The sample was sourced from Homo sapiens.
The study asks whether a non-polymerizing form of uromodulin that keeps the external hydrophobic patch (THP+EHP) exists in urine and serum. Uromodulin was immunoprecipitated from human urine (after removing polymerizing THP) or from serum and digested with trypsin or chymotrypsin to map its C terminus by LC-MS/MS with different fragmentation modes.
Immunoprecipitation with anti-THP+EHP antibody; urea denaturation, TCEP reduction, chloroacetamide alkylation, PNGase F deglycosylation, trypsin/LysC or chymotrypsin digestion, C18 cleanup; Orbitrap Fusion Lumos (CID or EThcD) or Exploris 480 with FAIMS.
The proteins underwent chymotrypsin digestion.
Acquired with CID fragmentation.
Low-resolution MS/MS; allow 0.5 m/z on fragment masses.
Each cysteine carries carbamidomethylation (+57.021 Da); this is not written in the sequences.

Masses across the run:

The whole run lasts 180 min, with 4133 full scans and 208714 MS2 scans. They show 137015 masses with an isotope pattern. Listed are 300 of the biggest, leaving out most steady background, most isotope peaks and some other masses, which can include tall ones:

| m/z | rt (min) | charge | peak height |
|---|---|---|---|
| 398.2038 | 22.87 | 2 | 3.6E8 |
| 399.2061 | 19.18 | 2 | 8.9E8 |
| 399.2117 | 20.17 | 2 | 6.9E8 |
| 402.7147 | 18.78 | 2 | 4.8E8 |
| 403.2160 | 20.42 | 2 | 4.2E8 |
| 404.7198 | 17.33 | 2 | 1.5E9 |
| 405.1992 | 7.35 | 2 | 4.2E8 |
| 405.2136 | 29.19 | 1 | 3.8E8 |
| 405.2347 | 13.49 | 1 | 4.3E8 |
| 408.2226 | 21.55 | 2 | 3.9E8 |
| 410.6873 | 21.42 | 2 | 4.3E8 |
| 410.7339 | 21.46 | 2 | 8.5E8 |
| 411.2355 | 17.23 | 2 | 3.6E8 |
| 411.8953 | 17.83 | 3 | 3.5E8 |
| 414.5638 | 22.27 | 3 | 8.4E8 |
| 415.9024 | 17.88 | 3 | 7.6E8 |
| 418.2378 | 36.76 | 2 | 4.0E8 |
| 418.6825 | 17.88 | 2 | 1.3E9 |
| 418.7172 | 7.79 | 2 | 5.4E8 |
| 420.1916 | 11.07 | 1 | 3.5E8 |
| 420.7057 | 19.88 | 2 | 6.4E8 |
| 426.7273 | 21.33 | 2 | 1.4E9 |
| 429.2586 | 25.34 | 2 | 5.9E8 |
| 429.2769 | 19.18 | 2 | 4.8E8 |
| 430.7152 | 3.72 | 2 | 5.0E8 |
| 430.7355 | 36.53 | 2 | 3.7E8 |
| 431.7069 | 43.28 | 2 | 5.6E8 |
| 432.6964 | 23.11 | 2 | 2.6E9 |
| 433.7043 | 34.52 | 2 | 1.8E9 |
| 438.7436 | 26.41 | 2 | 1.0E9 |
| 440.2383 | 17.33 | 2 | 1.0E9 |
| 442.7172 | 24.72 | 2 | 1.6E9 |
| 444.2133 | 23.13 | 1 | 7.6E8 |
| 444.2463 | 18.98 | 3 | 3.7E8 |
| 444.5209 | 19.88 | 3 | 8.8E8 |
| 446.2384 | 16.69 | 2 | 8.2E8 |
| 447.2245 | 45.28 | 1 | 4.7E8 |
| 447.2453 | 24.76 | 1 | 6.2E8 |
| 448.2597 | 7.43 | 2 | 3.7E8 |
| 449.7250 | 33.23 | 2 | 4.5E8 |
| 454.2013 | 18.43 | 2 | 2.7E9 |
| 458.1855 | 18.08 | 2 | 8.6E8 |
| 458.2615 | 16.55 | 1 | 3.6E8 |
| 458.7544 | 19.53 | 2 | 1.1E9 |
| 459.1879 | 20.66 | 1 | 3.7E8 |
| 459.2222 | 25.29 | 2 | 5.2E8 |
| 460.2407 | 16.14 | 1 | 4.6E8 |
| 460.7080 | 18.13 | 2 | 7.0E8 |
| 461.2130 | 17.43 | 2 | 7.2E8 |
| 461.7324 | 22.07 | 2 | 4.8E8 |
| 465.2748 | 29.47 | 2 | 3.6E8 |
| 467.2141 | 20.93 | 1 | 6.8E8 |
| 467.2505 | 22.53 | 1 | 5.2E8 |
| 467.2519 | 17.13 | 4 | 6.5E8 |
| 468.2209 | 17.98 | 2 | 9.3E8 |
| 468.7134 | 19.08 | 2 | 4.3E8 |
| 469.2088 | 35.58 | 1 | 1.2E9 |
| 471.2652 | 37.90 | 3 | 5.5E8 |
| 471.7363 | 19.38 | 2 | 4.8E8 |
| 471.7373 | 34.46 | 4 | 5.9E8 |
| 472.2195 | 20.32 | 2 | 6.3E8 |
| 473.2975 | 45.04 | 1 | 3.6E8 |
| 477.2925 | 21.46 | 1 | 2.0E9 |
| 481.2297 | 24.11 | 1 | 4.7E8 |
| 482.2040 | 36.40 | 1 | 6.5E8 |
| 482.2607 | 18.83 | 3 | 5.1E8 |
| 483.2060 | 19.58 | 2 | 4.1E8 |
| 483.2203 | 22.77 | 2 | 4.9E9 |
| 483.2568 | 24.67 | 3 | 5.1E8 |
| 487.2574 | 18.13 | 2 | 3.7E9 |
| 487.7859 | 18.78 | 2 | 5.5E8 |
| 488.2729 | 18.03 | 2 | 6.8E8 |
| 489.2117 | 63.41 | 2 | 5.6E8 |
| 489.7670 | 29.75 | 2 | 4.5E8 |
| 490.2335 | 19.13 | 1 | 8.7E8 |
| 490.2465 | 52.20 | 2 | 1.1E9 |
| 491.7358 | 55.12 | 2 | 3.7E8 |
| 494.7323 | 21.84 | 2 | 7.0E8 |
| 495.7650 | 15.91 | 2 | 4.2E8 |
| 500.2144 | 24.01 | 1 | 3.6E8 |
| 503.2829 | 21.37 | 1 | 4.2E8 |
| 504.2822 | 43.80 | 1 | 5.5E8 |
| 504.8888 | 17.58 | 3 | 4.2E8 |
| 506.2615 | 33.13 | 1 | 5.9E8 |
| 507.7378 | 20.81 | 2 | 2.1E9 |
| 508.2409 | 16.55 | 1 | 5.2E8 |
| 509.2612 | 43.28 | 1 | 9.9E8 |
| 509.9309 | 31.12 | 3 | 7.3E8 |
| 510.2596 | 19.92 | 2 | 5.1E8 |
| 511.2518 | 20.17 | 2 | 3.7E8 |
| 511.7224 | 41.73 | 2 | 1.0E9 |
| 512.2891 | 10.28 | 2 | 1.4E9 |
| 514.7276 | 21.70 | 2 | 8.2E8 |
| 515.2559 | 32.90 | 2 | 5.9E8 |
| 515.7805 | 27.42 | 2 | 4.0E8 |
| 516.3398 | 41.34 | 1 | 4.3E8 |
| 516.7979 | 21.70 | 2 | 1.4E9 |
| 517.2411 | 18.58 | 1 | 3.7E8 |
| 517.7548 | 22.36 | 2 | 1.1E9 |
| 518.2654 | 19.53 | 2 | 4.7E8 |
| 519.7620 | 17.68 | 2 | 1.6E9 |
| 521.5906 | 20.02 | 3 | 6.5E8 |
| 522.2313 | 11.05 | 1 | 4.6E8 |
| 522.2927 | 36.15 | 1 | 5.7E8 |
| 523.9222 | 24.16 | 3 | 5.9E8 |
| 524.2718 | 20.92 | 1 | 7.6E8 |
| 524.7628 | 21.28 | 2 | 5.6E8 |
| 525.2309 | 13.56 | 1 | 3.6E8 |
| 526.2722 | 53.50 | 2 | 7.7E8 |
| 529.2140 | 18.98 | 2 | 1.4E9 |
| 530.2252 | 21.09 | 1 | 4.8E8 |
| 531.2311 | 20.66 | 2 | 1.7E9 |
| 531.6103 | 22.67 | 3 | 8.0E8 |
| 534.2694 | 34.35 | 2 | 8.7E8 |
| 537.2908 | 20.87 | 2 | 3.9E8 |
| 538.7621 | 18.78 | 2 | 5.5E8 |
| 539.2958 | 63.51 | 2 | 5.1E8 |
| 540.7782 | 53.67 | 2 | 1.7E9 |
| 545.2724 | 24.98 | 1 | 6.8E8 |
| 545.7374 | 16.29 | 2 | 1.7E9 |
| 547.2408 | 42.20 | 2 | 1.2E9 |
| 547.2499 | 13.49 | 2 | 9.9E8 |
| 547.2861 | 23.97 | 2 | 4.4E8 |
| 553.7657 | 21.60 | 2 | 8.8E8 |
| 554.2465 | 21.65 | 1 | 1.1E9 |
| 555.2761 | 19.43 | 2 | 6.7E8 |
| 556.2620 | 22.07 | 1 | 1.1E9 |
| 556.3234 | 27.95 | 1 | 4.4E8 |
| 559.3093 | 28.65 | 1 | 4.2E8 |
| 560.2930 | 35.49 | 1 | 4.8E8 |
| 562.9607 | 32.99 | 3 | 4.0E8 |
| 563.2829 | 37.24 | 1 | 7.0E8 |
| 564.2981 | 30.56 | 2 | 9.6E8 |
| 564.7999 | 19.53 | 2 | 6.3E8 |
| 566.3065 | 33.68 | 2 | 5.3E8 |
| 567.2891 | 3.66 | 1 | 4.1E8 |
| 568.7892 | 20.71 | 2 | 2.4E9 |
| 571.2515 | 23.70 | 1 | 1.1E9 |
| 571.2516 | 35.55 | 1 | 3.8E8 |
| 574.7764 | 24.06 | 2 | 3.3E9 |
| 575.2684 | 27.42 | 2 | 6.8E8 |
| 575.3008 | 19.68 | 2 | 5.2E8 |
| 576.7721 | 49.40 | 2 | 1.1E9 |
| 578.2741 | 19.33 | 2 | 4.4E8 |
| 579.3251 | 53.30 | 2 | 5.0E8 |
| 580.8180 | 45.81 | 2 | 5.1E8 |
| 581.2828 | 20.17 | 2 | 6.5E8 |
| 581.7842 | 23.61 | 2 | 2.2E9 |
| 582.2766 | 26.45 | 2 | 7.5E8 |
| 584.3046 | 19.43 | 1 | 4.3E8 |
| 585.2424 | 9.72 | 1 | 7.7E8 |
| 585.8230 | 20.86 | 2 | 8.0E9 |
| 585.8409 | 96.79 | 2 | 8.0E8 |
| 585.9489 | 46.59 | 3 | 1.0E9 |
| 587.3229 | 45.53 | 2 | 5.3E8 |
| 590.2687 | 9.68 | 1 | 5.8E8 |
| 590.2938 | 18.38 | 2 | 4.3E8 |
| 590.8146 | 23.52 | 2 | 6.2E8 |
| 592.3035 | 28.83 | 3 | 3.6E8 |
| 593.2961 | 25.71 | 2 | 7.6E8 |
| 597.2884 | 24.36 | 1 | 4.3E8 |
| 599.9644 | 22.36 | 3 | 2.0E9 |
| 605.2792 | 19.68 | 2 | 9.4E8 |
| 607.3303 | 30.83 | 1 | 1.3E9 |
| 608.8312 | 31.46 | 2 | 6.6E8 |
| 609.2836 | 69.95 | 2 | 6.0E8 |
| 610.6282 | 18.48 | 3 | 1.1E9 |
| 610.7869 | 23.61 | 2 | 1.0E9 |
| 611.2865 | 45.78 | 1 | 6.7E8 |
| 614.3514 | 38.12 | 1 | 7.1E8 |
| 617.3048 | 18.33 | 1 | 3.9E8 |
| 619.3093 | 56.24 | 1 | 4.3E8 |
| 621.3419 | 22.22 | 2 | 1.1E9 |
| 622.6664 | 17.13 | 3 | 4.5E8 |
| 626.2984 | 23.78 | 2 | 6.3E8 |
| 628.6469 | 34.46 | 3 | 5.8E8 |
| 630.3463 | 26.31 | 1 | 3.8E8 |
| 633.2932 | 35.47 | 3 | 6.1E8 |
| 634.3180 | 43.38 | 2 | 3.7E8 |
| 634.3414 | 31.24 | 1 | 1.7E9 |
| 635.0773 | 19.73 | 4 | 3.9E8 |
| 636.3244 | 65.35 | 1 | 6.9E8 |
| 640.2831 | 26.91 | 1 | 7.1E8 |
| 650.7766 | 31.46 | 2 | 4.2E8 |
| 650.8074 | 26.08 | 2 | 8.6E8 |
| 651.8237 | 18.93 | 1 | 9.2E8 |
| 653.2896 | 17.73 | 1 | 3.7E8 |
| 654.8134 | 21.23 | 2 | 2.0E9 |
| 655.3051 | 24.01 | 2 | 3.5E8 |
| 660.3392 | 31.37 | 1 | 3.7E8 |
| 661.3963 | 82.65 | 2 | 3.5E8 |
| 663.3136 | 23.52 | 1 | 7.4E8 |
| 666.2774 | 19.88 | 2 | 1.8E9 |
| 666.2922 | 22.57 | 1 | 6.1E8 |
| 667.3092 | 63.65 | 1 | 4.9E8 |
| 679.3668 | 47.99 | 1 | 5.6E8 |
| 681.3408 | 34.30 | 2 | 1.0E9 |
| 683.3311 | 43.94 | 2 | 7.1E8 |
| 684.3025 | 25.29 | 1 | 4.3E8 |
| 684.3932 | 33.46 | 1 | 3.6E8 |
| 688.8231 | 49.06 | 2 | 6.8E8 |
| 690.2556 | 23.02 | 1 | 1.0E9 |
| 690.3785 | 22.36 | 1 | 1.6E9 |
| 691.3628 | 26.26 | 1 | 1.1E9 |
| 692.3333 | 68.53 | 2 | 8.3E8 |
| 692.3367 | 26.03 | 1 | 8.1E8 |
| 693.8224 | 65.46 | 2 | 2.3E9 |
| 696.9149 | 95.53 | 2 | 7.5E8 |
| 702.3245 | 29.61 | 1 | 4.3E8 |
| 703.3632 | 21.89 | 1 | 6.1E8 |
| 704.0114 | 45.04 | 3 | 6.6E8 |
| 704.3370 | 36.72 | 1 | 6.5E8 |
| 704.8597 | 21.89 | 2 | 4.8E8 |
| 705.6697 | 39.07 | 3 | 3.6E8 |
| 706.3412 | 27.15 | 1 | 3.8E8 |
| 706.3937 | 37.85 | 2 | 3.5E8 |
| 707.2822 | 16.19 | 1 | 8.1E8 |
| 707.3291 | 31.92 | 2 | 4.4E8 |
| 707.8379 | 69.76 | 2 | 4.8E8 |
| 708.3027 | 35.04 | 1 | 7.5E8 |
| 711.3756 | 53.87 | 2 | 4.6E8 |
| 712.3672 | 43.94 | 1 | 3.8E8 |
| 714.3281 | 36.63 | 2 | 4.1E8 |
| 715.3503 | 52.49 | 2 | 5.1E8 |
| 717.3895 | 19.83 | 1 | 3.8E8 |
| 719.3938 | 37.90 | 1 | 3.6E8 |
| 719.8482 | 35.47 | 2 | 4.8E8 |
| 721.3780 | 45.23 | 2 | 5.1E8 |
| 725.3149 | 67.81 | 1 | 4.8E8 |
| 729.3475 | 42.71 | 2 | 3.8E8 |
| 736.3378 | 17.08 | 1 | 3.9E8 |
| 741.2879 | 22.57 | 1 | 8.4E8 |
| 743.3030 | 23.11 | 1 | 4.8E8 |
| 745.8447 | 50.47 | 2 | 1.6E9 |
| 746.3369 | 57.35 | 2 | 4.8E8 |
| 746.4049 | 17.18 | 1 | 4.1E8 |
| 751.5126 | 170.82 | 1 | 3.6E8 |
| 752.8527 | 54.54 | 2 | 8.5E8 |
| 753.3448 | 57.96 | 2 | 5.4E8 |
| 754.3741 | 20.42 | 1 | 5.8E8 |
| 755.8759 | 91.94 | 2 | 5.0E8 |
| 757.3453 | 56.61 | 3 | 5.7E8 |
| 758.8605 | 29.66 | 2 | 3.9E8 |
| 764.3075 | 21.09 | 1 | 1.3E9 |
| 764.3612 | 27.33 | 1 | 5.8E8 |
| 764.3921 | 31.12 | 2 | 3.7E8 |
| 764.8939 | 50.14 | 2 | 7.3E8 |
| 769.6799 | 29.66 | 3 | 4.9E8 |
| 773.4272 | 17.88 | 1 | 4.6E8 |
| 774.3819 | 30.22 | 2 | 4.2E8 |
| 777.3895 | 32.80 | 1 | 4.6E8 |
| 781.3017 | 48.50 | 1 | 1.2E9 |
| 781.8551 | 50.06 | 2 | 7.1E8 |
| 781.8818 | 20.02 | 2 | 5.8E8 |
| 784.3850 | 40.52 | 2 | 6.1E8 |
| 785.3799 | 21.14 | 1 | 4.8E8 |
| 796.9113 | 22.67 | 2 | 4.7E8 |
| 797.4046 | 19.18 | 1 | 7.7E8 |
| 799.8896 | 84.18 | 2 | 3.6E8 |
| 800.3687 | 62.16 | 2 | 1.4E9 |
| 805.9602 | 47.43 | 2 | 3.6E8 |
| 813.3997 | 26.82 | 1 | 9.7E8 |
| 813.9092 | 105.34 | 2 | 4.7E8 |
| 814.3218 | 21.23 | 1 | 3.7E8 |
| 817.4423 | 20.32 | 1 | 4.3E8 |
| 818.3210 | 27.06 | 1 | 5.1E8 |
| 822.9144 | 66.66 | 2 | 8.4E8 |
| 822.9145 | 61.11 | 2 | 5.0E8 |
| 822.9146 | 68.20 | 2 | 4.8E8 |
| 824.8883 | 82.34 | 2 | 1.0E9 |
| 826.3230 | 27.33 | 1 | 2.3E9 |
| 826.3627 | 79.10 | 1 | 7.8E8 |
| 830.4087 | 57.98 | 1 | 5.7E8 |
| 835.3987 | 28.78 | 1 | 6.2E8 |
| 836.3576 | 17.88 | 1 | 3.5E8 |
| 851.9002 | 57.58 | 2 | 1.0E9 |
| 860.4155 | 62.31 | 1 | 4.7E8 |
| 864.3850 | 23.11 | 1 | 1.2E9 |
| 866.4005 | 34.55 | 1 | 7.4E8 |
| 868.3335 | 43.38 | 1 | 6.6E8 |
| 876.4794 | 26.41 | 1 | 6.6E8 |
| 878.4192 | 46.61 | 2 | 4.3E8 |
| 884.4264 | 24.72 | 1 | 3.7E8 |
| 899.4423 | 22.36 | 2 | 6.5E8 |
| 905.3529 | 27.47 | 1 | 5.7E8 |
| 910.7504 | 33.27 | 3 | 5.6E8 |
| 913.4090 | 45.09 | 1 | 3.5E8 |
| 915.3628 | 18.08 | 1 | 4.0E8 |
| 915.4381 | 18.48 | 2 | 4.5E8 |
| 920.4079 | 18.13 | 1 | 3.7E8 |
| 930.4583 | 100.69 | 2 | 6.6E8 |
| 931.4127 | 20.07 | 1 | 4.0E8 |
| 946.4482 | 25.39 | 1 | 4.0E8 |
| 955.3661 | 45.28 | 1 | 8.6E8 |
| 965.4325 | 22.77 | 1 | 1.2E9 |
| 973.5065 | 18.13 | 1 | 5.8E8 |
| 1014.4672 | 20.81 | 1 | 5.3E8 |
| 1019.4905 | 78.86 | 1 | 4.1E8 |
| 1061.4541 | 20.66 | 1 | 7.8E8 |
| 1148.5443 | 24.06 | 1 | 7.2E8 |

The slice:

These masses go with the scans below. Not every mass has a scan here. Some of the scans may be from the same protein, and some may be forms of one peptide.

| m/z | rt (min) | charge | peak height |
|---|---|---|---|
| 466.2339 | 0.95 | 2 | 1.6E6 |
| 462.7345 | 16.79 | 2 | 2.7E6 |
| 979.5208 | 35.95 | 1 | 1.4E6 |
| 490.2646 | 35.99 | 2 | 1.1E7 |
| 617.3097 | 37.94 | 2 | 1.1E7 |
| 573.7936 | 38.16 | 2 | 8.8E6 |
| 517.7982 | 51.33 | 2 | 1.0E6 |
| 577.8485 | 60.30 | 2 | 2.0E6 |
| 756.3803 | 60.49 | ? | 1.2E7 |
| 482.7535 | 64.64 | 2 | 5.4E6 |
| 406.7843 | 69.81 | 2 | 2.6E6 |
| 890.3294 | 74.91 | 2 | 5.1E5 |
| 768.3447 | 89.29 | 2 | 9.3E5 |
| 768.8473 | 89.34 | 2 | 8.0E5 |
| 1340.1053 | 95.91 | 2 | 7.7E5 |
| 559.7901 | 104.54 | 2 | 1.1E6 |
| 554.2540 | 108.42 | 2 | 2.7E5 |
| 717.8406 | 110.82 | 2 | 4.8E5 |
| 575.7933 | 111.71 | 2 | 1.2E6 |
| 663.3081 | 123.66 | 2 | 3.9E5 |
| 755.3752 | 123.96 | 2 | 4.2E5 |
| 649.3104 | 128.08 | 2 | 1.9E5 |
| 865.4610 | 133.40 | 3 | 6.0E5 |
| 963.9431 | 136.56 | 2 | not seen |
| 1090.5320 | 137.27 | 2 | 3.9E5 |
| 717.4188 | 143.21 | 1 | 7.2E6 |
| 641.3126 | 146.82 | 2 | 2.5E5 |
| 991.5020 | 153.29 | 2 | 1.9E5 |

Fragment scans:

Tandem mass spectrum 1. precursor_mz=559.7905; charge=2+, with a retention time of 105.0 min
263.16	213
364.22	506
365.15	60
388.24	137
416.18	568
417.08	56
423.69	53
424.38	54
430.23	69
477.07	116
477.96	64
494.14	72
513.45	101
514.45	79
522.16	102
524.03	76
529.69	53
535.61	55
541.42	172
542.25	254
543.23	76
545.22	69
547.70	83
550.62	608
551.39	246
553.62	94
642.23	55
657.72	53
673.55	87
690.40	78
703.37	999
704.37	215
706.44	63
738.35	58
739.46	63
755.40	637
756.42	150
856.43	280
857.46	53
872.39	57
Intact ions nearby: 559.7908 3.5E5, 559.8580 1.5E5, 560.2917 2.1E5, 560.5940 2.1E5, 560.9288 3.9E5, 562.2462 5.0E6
Peak assignments: [(263.16, "y2 +PF"), (364.22, "y3 +T"), (703.37, "y6 +PEI"), (416.18, "b4"), (642.23, "b6 +PE"), (755.40, "b7 +I"), (856.43, "b8 +T"), (738.35, "b7-NH3"), (388.24, "a4"), (550.62, "precursor-H2O++"), (365.15, "y3 13C"), (417.08, "b4 13C"), (704.37, "y6 13C"), (756.42, "b7 13C"), (857.46, "b8 13C")]
Candidate peptides:
  TSNIPEITPF, 0.99

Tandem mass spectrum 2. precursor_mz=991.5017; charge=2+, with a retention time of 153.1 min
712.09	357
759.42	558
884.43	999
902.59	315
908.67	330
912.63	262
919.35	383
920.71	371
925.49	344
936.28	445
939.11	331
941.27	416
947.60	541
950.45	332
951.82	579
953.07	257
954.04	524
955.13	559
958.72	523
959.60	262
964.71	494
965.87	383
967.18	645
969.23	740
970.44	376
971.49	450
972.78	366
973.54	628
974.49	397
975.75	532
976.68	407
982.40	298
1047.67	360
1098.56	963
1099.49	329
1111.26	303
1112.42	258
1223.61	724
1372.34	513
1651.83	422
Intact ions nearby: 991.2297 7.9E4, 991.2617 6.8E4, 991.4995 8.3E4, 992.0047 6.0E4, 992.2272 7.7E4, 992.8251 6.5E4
Peak assignments: [(884.43, "y8"), (1223.61, "y11 +PEL"), (759.42, "b7"), (1098.56, "b10 +PEL"), (1651.83, "b15"), (982.40, "precursor-H2O++"), (1099.49, "b10 13C")]
Candidate peptides:
  FMPAAQLPELPDVELPTN, 0.60
  something else, 0.40

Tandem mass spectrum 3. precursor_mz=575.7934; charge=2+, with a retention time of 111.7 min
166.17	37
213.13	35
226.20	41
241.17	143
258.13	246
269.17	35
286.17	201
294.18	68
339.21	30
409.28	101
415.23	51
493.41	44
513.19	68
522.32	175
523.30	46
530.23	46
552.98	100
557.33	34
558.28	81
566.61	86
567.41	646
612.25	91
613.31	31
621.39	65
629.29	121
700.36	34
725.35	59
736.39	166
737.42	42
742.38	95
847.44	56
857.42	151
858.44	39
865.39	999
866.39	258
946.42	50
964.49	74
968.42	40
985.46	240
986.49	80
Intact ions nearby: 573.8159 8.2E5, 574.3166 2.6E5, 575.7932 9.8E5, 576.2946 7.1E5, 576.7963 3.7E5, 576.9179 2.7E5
Peak assignments: [(166.17, "y1 +F"), (294.18, "y2 +K"), (409.28, "y3 +D"), (522.32, "y4 +L"), (621.39, "y5 +V"), (736.39, "y6 +D"), (865.39, "y7 +E"), (964.49, "y8 +V"), (286.17, "b2 +WV"), (415.23, "b3 +E"), (530.23, "b4 +D"), (629.29, "b5 +V"), (742.38, "b6 +L"), (857.42, "b7 +D"), (985.46, "b8 +K"), (847.44, "y7-H2O"), (946.42, "y8-H2O"), (269.17, "b2-NH3"), (513.19, "b4-NH3"), (612.25, "b5-NH3"), (725.35, "b6-NH3"), (968.42, "b8-NH3"), (258.13, "a2"), (566.61, "precursor-H2O++"), (523.30, "y4 13C"), (613.31, "b5-NH3 13C"), (737.42, "y6 13C"), (858.44, "b7 13C"), (866.39, "y7 13C"), (986.49, "b8 13C")]
Candidate peptides:
  WVEDVLDKF, 0.99

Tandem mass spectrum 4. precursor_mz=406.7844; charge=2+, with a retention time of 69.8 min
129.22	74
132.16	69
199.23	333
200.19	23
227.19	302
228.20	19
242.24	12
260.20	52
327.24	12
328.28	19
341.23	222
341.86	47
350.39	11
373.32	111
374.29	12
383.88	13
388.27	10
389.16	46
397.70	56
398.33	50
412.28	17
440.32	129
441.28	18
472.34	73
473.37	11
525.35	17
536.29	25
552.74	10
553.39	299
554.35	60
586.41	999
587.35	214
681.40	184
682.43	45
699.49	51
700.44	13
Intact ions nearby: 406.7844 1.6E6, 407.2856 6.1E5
Peak assignments: [(132.16, "y1 +L"), (260.20, "y2 +K"), (373.32, "y3 +I"), (472.34, "y4 +V"), (586.41, "y5 +N"), (699.49, "y6 +I"), (227.19, "b2 +II"), (341.23, "b3 +N"), (440.32, "b4 +V"), (553.39, "b5 +I"), (681.40, "b6 +K"), (536.29, "b5-NH3"), (199.23, "a2"), (397.70, "precursor-H2O++"), (374.29, "y3 13C"), (441.28, "b4 13C"), (473.37, "y4 13C"), (554.35, "b5 13C"), (587.35, "y5 13C"), (700.44, "y6 13C")]
Candidate peptides:
  IINVIKL, 0.99

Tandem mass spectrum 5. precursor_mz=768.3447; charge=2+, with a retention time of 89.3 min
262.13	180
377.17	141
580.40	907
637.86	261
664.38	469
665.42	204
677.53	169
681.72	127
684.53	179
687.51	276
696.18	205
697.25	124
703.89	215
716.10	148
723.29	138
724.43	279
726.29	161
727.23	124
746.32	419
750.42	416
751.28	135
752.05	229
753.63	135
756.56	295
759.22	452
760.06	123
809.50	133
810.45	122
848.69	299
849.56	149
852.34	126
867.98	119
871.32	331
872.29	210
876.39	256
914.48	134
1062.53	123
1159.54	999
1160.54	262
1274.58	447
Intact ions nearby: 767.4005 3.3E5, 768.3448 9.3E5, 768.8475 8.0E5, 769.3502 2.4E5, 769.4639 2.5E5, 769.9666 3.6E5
Peak assignments: [(723.29, "y5"), (852.34, "y6 +E"), (1062.53, "y8 +PI"), (1159.54, "y9 +P"), (580.40, "y9++"), (1274.58, "y10 +D"), (637.86, "y10++"), (262.13, "b2 +NF"), (377.17, "b3 +D"), (684.53, "b6 +PPI"), (759.22, "precursor-H2O++"), (1160.54, "y9 13C")]
Candidate peptides:
  NFDPPIEEFHQY, 0.99

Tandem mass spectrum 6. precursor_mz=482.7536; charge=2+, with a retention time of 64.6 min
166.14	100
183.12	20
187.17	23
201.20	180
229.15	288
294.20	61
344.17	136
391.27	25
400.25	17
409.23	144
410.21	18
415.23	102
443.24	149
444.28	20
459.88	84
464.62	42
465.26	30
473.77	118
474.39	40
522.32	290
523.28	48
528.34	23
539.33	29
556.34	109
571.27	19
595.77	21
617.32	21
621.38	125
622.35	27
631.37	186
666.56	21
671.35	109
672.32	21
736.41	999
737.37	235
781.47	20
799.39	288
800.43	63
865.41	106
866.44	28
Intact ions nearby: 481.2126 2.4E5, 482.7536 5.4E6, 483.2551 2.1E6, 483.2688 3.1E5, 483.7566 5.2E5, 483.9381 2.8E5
Relative to scan 3, the neutral mass is about 186.08 Da lighter. Recurring here: that scan's y1, y2, y3, y4, y5, y6 and y7. Shifted by that mass: scan 3's b3 to 229.15 (b2 here), b4 to 344.17 (b3 here), b5 to 443.24 (b4 here), b6 to 556.34 (b5 here), b7 to 671.35 (b6 here).
Peak assignments: [(166.14, "y1 +F"), (294.20, "y2 +K"), (409.23, "y3 +D"), (522.32, "y4 +L"), (621.38, "y5 +V"), (736.41, "y6 +D"), (865.41, "y7 +E"), (229.15, "b2 +VE"), (344.17, "b3 +D"), (443.24, "b4 +V"), (556.34, "b5 +L"), (671.35, "b6 +D"), (799.39, "b7 +K"), (391.27, "y3-H2O"), (539.33, "b5-NH3"), (781.47, "b7-H2O"), (201.20, "a2"), (415.23, "a4"), (528.34, "a5"), (473.77, "precursor-H2O++"), (410.21, "y3 13C"), (444.28, "b4 13C"), (523.28, "y4 13C"), (622.35, "y5 13C"), (672.32, "b6 13C"), (737.37, "y6 13C"), (800.43, "b7 13C"), (866.44, "y7 13C")]
Candidate peptides:
  VEDVLDKF, 0.99

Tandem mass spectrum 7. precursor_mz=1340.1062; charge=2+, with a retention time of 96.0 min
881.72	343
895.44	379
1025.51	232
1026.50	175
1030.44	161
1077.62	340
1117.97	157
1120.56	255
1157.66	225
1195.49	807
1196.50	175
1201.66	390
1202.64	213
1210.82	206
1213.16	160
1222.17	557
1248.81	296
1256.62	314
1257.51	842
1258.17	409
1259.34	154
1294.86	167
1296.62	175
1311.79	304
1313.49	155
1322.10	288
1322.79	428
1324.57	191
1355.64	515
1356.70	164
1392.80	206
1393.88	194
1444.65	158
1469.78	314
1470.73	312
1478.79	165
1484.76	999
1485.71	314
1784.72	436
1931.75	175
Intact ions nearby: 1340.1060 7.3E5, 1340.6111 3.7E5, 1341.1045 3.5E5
Peak assignments: [(1195.49, "y10"), (1324.57, "y11 +E"), (1784.72, "y15"), (1931.75, "y16 +F"), (895.44, "b7"), (1256.62, "b10 +PTY"), (1355.64, "b11 +V"), (1484.76, "b12 +E"), (1077.62, "b18++"), (1157.66, "b19++ +C"), (1222.17, "b20++ +E"), (1257.51, "b21++ +A"), (1196.50, "y10 13C"), (1356.70, "b11 13C"), (1485.71, "b12 13C")]
Candidate peptides:
  KHQPQEFPTYVEPTNDEICEAF, 0.90

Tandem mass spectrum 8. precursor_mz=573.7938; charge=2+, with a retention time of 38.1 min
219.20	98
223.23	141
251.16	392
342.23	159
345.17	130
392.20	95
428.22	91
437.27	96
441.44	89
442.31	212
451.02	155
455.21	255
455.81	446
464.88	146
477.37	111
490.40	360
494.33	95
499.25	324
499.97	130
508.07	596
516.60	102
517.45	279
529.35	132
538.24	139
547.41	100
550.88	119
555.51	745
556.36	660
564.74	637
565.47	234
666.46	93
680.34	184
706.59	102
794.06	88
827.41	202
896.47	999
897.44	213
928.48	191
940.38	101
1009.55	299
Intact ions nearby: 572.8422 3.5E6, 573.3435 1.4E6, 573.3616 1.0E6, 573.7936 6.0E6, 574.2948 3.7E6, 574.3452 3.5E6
Peak assignments: [(219.20, "y2 +SL"), (896.47, "y8"), (1009.55, "y9 +L"), (251.16, "b2 +HL"), (680.34, "b6"), (827.41, "b7 +F"), (928.48, "b8 +T"), (464.88, "b8++"), (547.41, "b5-H2O"), (223.23, "a2"), (564.74, "precursor-H2O++"), (897.44, "y8 13C")]
Candidate peptides:
  HLGKEDFTSL, 0.99

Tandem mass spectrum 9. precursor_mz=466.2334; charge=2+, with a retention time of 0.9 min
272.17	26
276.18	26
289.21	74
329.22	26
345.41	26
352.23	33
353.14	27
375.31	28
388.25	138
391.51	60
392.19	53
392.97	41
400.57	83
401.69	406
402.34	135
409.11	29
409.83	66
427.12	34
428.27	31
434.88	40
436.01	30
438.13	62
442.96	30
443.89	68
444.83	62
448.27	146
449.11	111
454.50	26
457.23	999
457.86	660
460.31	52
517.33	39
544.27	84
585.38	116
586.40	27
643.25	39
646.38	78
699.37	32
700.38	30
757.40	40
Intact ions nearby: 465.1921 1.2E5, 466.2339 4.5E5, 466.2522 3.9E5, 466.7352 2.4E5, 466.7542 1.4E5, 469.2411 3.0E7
Peak assignments: [(289.21, "y3 +GGR"), (388.25, "y4 +V"), (517.33, "y5 +E"), (646.38, "y6 +E"), (401.69, "y7++ +R"), (544.27, "b4"), (643.25, "b5 +V"), (700.38, "b6 +G"), (757.40, "b7 +G"), (272.17, "y3-NH3"), (457.23, "precursor-H2O++")]
Candidate peptides:
  EREEVGGR, 0.99

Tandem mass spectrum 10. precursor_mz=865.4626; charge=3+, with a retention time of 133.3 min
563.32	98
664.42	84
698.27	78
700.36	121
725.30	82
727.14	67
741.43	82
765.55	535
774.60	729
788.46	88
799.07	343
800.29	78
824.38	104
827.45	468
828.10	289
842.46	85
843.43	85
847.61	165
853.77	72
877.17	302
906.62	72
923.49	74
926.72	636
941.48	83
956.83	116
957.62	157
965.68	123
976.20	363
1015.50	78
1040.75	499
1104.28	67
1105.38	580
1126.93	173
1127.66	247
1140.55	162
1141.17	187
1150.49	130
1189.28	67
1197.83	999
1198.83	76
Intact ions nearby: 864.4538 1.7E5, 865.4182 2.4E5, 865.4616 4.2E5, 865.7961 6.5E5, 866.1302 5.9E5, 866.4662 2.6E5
Peak assignments: [(1140.55, "y11"), (741.43, "y14++ +LVE"), (827.45, "y16++ +GD"), (877.17, "y17++ +V"), (926.72, "y18++ +V"), (976.20, "y19++ +V"), (1040.75, "y20++ +E"), (1105.38, "y21++ +E"), (1197.83, "y23++ +NA"), (842.46, "b8"), (941.48, "b9 +V"), (725.30, "b7-H2O"), (824.38, "b8-H2O"), (923.49, "b9-H2O"), (799.07, "y15++ or y23+++")]
Candidate peptides:
  SINAEEVVVGDLVEVKGGDRIPADL, 0.90

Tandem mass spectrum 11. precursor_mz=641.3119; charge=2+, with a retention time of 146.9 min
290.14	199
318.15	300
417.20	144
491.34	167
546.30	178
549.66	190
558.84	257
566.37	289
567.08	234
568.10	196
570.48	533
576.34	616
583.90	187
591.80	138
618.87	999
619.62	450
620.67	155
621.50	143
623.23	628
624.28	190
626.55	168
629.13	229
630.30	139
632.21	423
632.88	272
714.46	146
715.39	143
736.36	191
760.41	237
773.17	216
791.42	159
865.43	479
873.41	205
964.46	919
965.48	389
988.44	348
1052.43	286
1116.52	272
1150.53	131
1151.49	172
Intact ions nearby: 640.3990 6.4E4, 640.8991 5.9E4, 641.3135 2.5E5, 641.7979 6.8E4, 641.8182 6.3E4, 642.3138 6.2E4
Against scan 3, this peptide measures about 131.04 Da heavier. Shared peaks include scan 3's y6, y7 and y8. Shifted by that mass: scan 3's b2 to 417.20 (b3 here), b3 to 546.30 (b4 here), b5 to 760.41 (b6 here), b6 to 873.41 (b7 here), b7 to 988.44 (b8 here).
Peak assignments: [(736.36, "y6"), (865.43, "y7 +E"), (964.46, "y8 +V"), (1150.53, "y9 +W"), (318.15, "b2 +MW"), (417.20, "b3 +V"), (546.30, "b4 +E"), (760.41, "b6 +DV"), (873.41, "b7 +L"), (988.44, "b8 +D"), (1116.52, "b9 +K"), (558.84, "b9++"), (290.14, "a2"), (632.21, "precursor-H2O++"), (965.48, "y8 13C")]
Candidate peptides:
  MWVEDVLDKF, 0.99

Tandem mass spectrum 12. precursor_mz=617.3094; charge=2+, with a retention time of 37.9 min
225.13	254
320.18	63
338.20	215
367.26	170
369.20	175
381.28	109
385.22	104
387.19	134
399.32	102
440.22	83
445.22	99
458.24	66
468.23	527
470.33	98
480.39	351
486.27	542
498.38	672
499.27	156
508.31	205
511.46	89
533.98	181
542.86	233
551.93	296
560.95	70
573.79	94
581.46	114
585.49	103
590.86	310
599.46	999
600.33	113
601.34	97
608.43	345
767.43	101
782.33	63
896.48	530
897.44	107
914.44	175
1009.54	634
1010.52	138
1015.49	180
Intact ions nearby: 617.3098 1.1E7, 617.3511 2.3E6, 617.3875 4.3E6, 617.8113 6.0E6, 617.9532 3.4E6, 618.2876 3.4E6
Relative to scan 8, the neutral mass is about 87.03 Da heavier. The peaks in common include scan 8's y8 and y9. Shifted by that mass, divided by the ion's charge: scan 8's b2 to 338.20 (b3 here), b6 to 767.43 (b7 here), b7 to 914.44 (b8 here), b8 to 1015.49 (b9 here), b8++ to 508.31 (b9++ here).
Peak assignments: [(896.48, "y8"), (1009.54, "y9 +L"), (573.79, "y10++ +H"), (225.13, "b2 +SH"), (338.20, "b3 +L"), (767.43, "b7"), (914.44, "b8 +F"), (1015.49, "b9 +T"), (508.31, "b9++"), (551.93, "b10++ +S"), (367.26, "a4"), (608.43, "precursor-H2O++"), (1010.52, "y9 13C")]
Candidate peptides:
  SHLGKEDFTSL, 0.99

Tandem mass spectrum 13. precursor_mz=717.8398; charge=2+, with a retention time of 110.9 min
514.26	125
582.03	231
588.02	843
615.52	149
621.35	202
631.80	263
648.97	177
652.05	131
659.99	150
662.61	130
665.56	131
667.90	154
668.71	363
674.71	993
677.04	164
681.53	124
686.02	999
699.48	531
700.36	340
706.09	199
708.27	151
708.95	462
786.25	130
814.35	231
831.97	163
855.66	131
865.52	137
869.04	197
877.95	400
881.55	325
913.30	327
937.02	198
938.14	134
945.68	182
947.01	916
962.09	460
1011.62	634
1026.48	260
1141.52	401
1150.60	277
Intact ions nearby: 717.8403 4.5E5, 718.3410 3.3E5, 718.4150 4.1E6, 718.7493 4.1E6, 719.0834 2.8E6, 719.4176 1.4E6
Against scan 11, the neutral mass is about 153.06 Da heavier. The peaks in common include that scan's y7 and y9. Shifted by that mass: that scan's b6 to 913.30 (b7 here), b7 to 1026.48 (b8 here), b8 to 1141.52 (b9 here).
Peak assignments: [(621.35, "y5"), (865.52, "y7 +ED"), (1150.60, "y9 +WV"), (814.35, "b6"), (913.30, "b7 +V"), (1026.48, "b8 +L"), (1141.52, "b9 +D"), (708.95, "precursor-H2O++")]
Candidate peptides:
  HM[+15.9949]WVEDVLDKF, 0.99

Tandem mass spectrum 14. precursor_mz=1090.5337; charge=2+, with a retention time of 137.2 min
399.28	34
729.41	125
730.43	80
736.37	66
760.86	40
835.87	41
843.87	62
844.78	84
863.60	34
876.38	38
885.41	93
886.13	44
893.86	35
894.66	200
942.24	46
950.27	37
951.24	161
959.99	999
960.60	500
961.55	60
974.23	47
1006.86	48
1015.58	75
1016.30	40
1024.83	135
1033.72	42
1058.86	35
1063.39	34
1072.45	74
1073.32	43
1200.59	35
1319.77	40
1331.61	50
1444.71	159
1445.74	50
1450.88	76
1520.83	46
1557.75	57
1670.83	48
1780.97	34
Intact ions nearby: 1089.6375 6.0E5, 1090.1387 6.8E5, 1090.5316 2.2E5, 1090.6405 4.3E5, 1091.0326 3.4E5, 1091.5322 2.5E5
Peak assignments: [(736.37, "y6"), (1200.59, "b13"), (1331.61, "b14 +M"), (1444.71, "b15 +I"), (1557.75, "b16 +L"), (1670.83, "b17 +L"), (951.24, "b19++ +DD"), (1445.74, "b15 13C")]
Candidate peptides:
  GIAGSDVSKQAADMILLDDNF, 0.90

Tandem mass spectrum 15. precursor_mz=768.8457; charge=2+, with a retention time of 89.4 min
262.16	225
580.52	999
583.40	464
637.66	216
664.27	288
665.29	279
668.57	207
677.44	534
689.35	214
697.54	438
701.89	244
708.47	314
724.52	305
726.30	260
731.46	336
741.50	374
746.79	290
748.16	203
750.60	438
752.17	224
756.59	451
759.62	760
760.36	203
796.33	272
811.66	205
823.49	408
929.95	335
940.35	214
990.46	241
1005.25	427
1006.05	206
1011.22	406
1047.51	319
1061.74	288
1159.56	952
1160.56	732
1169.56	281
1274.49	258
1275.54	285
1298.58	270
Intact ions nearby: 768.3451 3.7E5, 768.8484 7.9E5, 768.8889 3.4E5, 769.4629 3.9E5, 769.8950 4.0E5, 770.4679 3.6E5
Peak assignments: [(1159.56, "y9"), (580.52, "y9++"), (1274.49, "y10 +D"), (637.66, "y10++"), (262.16, "b2 +NF"), (796.33, "b7-NH3"), (759.62, "precursor-H2O++"), (1160.56, "y9 13C")]
Candidate peptides:
  NFDPPIEEFHQY isolated at M+1, 0.40
  something else, 0.60

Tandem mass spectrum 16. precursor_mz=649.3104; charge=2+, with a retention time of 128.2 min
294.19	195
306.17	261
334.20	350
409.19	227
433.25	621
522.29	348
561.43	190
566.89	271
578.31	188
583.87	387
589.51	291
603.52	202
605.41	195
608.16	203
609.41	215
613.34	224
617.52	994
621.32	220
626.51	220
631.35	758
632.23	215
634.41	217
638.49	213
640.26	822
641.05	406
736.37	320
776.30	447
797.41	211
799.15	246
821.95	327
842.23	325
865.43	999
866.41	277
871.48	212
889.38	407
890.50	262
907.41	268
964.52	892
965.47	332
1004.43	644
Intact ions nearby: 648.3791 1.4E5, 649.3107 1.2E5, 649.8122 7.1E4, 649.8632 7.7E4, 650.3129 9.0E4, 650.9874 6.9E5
Compared with scan 11, this peptide measures about 16.00 Da heavier. Recurring here: scan 11's y6, y7 and y8. Moved by the same mass: that scan's b2 to 334.20, b6 to 776.30, b7 to 889.38, b8 to 1004.43.
Peak assignments: [(294.19, "y2 +KF"), (409.19, "y3 +D"), (522.29, "y4 +L"), (621.32, "y5 +V"), (736.37, "y6 +D"), (865.43, "y7 +E"), (964.52, "y8 +V"), (334.20, "b2 +M[+15.9949]W"), (776.30, "b6"), (889.38, "b7 +L"), (1004.43, "b8 +D"), (871.48, "b7-H2O"), (306.17, "a2"), (433.25, "b3 or y7++"), (566.89, "b9++ or y9-H2O++"), (640.26, "precursor-H2O++"), (866.41, "y7 13C"), (890.50, "b7 13C"), (965.47, "y8 13C")]
Candidate peptides:
  M[+15.9949]WVEDVLDKF, 0.98

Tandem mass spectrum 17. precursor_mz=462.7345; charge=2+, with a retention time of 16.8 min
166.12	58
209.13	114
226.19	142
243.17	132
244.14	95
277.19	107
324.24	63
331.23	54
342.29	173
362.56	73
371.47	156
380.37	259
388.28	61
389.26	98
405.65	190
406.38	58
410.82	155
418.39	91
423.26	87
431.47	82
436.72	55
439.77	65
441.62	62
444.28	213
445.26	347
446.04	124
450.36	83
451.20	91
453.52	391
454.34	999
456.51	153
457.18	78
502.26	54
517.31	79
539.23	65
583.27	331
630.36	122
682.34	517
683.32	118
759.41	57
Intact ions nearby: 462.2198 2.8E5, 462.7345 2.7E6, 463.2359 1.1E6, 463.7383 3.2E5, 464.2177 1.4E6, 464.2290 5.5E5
Peak assignments: [(166.12, "y1 +F"), (423.26, "y3 +KE"), (583.27, "y4 +C"), (682.34, "y5 +V"), (405.65, "y6++ +K"), (243.17, "b2 +NK"), (342.29, "b3 +V"), (502.26, "b4 +C"), (630.36, "b5 +K"), (759.41, "b6 +E"), (380.37, "b6++"), (277.19, "y2-H2O"), (226.19, "b2-NH3"), (324.24, "b3-H2O"), (453.52, "precursor-H2O++"), (683.32, "y5 13C")]
Candidate peptides:
  NKVCKEF, 0.99

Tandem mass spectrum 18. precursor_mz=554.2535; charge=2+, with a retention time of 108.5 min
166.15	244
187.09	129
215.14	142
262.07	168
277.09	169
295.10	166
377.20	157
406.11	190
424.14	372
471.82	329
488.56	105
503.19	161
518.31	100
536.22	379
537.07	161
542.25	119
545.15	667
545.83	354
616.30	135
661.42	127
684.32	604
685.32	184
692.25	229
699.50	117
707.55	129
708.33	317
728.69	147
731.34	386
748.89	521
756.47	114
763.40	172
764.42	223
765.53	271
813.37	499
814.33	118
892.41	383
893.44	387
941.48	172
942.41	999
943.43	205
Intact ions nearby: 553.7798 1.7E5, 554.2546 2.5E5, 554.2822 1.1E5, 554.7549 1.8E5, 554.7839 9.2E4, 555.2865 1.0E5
Relative to scan 5, this peptide measures about 428.18 Da lighter. Shared peaks include that scan's b2, b3 and b6. Shifted by that mass: that scan's y5 to 295.10 (y2 here), y6 to 424.14 (y3 here), y9 to 731.34 (y6 here).
Peak assignments: [(166.15, "y1 +F"), (295.10, "y2 +E"), (424.14, "y3 +E"), (731.34, "y6 +PPI"), (262.07, "b2 +NF"), (377.20, "b3 +D"), (684.32, "b6 +PPI"), (813.37, "b7 +E"), (942.41, "b8 +E"), (277.09, "y2-H2O"), (406.11, "y3-H2O"), (616.30, "y5-H2O"), (545.15, "precursor-H2O++"), (685.32, "b6 13C"), (814.33, "b7 13C"), (943.43, "b8 13C")]
Candidate peptides:
  NFDPPIEEF, 0.99

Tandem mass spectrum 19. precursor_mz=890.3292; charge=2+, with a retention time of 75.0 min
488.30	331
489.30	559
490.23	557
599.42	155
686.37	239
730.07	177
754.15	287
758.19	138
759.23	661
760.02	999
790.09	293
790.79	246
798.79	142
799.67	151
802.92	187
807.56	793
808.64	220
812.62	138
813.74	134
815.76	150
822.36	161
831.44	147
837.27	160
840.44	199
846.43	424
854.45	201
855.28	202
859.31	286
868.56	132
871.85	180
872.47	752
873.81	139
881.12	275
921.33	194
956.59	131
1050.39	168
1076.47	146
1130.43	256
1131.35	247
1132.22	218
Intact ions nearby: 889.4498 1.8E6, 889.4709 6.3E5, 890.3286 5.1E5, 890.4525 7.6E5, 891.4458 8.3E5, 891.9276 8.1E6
Peak assignments: [(730.07, "y6"), (859.31, "y7 +E"), (822.36, "b7"), (921.33, "b8 +V"), (1050.39, "b9 +E")]
Candidate peptides:
  SLGECCDVEDSTTCF, 0.60
  something else, 0.40

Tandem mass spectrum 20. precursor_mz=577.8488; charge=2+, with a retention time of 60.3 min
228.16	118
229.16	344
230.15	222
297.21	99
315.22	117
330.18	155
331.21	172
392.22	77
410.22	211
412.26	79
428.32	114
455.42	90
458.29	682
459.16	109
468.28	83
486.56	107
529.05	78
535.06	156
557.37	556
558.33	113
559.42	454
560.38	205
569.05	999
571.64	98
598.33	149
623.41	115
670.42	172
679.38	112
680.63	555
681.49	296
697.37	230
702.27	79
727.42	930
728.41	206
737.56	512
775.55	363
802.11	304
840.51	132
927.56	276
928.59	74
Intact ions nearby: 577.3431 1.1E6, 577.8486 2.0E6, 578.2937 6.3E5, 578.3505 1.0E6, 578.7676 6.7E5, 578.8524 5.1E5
Peak assignments: [(458.29, "y4"), (557.37, "y5 +V"), (670.42, "y6 +I"), (727.42, "y7 +G"), (840.51, "y8 +I"), (927.56, "y9 +S"), (228.16, "b2 +IN"), (315.22, "b3 +S"), (428.32, "b4 +I"), (598.33, "b6 +GI"), (697.37, "b7 +V"), (455.42, "y9-H2O++"), (297.21, "b3-H2O"), (410.22, "b4-H2O"), (468.28, "b5-NH3"), (679.38, "b7-H2O"), (569.05, "precursor-H2O++"), (459.16, "y4 13C"), (558.33, "y5 13C"), (728.41, "y7 13C"), (928.59, "y9 13C")]
Candidate peptides:
  INSIGIVPSVR, 0.99

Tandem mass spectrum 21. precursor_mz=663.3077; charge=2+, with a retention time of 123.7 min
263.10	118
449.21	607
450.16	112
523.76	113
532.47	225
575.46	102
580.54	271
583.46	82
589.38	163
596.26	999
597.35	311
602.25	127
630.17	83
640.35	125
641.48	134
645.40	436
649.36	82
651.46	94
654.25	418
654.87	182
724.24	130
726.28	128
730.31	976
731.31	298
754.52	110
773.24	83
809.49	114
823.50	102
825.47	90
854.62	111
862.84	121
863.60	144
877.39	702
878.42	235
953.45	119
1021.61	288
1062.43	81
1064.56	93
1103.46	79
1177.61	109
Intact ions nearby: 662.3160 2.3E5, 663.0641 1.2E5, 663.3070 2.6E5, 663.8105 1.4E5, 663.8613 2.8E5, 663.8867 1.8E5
Peak assignments: [(449.21, "y4"), (596.26, "y5 +F"), (724.24, "y6 +Q"), (602.25, "b5"), (730.31, "b6 +Q"), (877.39, "b7 +F"), (1103.46, "b9 +PE"), (654.25, "precursor-H2O++"), (450.16, "y4 13C"), (597.35, "y5 13C"), (731.31, "b6 13C"), (878.42, "b7 13C")]
Candidate peptides:
  FLPDEQFPEGF, 0.90

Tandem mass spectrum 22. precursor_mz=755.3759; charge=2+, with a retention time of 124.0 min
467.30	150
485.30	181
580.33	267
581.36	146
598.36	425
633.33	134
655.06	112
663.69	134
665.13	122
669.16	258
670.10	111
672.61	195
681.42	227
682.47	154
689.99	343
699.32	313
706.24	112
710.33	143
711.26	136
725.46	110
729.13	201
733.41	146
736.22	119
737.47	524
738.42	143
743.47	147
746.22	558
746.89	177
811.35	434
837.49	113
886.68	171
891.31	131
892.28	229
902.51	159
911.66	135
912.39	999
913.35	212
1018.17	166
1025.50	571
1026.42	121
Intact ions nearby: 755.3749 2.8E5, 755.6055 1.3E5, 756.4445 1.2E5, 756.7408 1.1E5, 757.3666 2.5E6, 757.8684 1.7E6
Peak assignments: [(710.33, "y6"), (811.35, "y7 +T"), (912.39, "y8 +T"), (1025.50, "y9 +L"), (485.30, "b5"), (598.36, "b6 +L"), (699.32, "b7 +T"), (467.30, "b5-H2O"), (580.33, "b6-H2O"), (681.42, "b7-H2O"), (746.22, "precursor-H2O++"), (913.35, "y8 13C"), (1026.42, "y9 13C")]
Candidate peptides:
  GLNTVLTTDNSDLF, 0.90

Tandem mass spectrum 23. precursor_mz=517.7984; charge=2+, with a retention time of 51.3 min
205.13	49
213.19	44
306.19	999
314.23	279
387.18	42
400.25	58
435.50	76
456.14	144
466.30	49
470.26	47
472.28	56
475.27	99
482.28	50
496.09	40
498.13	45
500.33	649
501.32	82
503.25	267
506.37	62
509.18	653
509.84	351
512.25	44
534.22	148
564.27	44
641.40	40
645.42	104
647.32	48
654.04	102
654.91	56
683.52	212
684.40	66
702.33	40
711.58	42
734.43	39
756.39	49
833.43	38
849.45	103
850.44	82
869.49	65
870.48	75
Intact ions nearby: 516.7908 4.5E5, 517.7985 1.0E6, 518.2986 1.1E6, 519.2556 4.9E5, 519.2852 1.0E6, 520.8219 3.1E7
Peak assignments: [(734.43, "y6"), (849.45, "y7 +D"), (400.25, "b4"), (641.40, "b6 +KI"), (756.39, "b7 +D"), (869.49, "b8 +L"), (509.18, "precursor-H2O++")]
Candidate peptides:
  GKDVKIDLF, 0.98

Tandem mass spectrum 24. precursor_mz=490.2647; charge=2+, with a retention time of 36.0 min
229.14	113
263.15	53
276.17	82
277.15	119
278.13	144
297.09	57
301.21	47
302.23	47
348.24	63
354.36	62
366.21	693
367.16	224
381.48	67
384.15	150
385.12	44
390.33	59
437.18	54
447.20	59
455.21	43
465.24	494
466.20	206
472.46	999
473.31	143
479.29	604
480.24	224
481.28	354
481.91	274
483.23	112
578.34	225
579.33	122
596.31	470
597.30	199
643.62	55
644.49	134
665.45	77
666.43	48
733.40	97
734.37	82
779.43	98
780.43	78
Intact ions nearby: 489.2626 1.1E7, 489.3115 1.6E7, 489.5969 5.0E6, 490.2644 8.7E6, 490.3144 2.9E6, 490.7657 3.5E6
Peak assignments: [(229.14, "y2 +PL"), (366.21, "y3 +H"), (479.29, "y4 +I"), (578.34, "y5 +V"), (665.45, "y6 +S"), (779.43, "y8 +GG"), (390.33, "y8++"), (348.24, "y3-H2O"), (297.09, "b4-H2O"), (384.15, "b5-H2O"), (483.23, "b6-H2O"), (596.31, "b7-H2O"), (733.40, "b8-H2O"), (481.28, "precursor-H2O++"), (367.16, "y3 13C"), (385.12, "b5-H2O 13C"), (480.24, "y4 13C"), (597.30, "b7-H2O 13C")]
Candidate peptides:
  EAGGSVIHPL, 0.99

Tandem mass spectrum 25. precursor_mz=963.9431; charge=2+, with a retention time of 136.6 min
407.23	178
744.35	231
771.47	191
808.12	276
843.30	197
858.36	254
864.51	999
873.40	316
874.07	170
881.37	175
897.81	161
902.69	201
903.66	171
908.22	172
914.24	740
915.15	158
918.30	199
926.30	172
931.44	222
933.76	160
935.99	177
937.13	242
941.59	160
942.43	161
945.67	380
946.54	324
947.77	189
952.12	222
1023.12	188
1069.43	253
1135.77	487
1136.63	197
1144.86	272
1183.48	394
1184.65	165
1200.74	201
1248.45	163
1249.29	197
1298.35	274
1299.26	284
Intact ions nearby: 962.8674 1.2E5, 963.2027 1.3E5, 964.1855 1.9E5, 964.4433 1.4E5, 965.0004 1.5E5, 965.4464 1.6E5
Peak assignments: [(744.35, "y5"), (843.30, "y6 +V"), (1069.43, "y8 +PE"), (858.36, "b8"), (1183.48, "b11 +PEV"), (1184.65, "b11 13C")]
Candidate peptides:
  VVDVSQDDPEVQFTWY, 0.90

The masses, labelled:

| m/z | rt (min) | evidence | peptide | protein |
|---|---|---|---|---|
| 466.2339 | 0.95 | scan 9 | EREEVGGR | PCYOX1 |
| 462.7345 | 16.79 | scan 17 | NKVCKEF | GC |
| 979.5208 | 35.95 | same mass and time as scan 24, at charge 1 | EAGGSVIHPL | PCYOX1 |
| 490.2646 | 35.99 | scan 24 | EAGGSVIHPL | PCYOX1 |
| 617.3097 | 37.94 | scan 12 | SHLGKEDFTSL | GC |
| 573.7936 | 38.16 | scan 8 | HLGKEDFTSL | GC |
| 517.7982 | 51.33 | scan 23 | GKDVKIDLF | PCYOX1 |
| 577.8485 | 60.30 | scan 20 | INSIGIVPSVR | PCYOX1 |
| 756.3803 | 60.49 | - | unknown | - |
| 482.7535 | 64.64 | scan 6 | VEDVLDKF | PCYOX1 |
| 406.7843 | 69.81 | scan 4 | IINVIKL | PCYOX1 (or a close relative) |
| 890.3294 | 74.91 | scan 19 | SLGECCDVEDSTTCF (uncertain) | GC, if the peptide is right |
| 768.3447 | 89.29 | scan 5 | NFDPPIEEFHQY | PCYOX1 |
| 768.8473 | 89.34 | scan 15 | NFDPPIEEFHQY isolated at M+1 (only a guess) | PCYOX1, if the peptide is right |
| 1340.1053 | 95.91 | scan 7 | KHQPQEFPTYVEPTNDEICEAF | GC |
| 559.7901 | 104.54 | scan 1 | TSNIPEITPF | ATP1A1 (or a close relative) |
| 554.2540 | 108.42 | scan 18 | NFDPPIEEF | PCYOX1 |
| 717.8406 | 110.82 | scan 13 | HM[+15.9949]WVEDVLDKF | PCYOX1 |
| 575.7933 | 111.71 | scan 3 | WVEDVLDKF | PCYOX1 |
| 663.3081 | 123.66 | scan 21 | FLPDEQFPEGF | ATP1A1 |
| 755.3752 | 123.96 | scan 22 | GLNTVLTTDNSDLF | PCYOX1 |
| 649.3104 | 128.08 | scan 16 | M[+15.9949]WVEDVLDKF | PCYOX1 |
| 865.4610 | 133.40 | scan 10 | SINAEEVVVGDLVEVKGGDRIPADL | ATP1A1 |
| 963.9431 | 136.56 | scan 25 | VVDVSQDDPEVQFTWY | - |
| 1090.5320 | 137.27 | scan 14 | GIAGSDVSKQAADMILLDDNF | ATP1A1 (or a close relative) |
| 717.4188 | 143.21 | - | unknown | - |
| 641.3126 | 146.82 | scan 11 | MWVEDVLDKF | PCYOX1 |
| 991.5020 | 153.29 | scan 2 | FMPAAQLPELPDVELPTN (uncertain) | GC, if the peptide is right |

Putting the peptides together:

- Scans 1, 10, 14 and 21: 4 peptides of Sodium/potassium-transporting ATPase subunit alpha-1 (ATP1A1, P05023). These scans cover residues 179-203, 559-569, 735-755 and 781-790 of its 1023 residues. 2 of the peptides could also come from a close relative.
- Scans 3, 4, 5, 6, 9, 11, 13, 16, 18, 20, 22, 23 and 24: 12 peptides of Prenylcysteine oxidase 1 (PCYOX1, Q9UHG3). These scans cover residues 58-74, 86-95, 135-141, 153-163, 328-339 and 366-390 of its 505 residues. 1 of the peptides could also come from a close relative. Scan 15 may belong here too.
- Scans 7, 8, 12 and 17: 4 peptides of Vitamin D-binding protein (GC, P02774). These scans cover residues 26-43 and 127-148 of its 474 residues. Scans 2 and 19 may belong here too.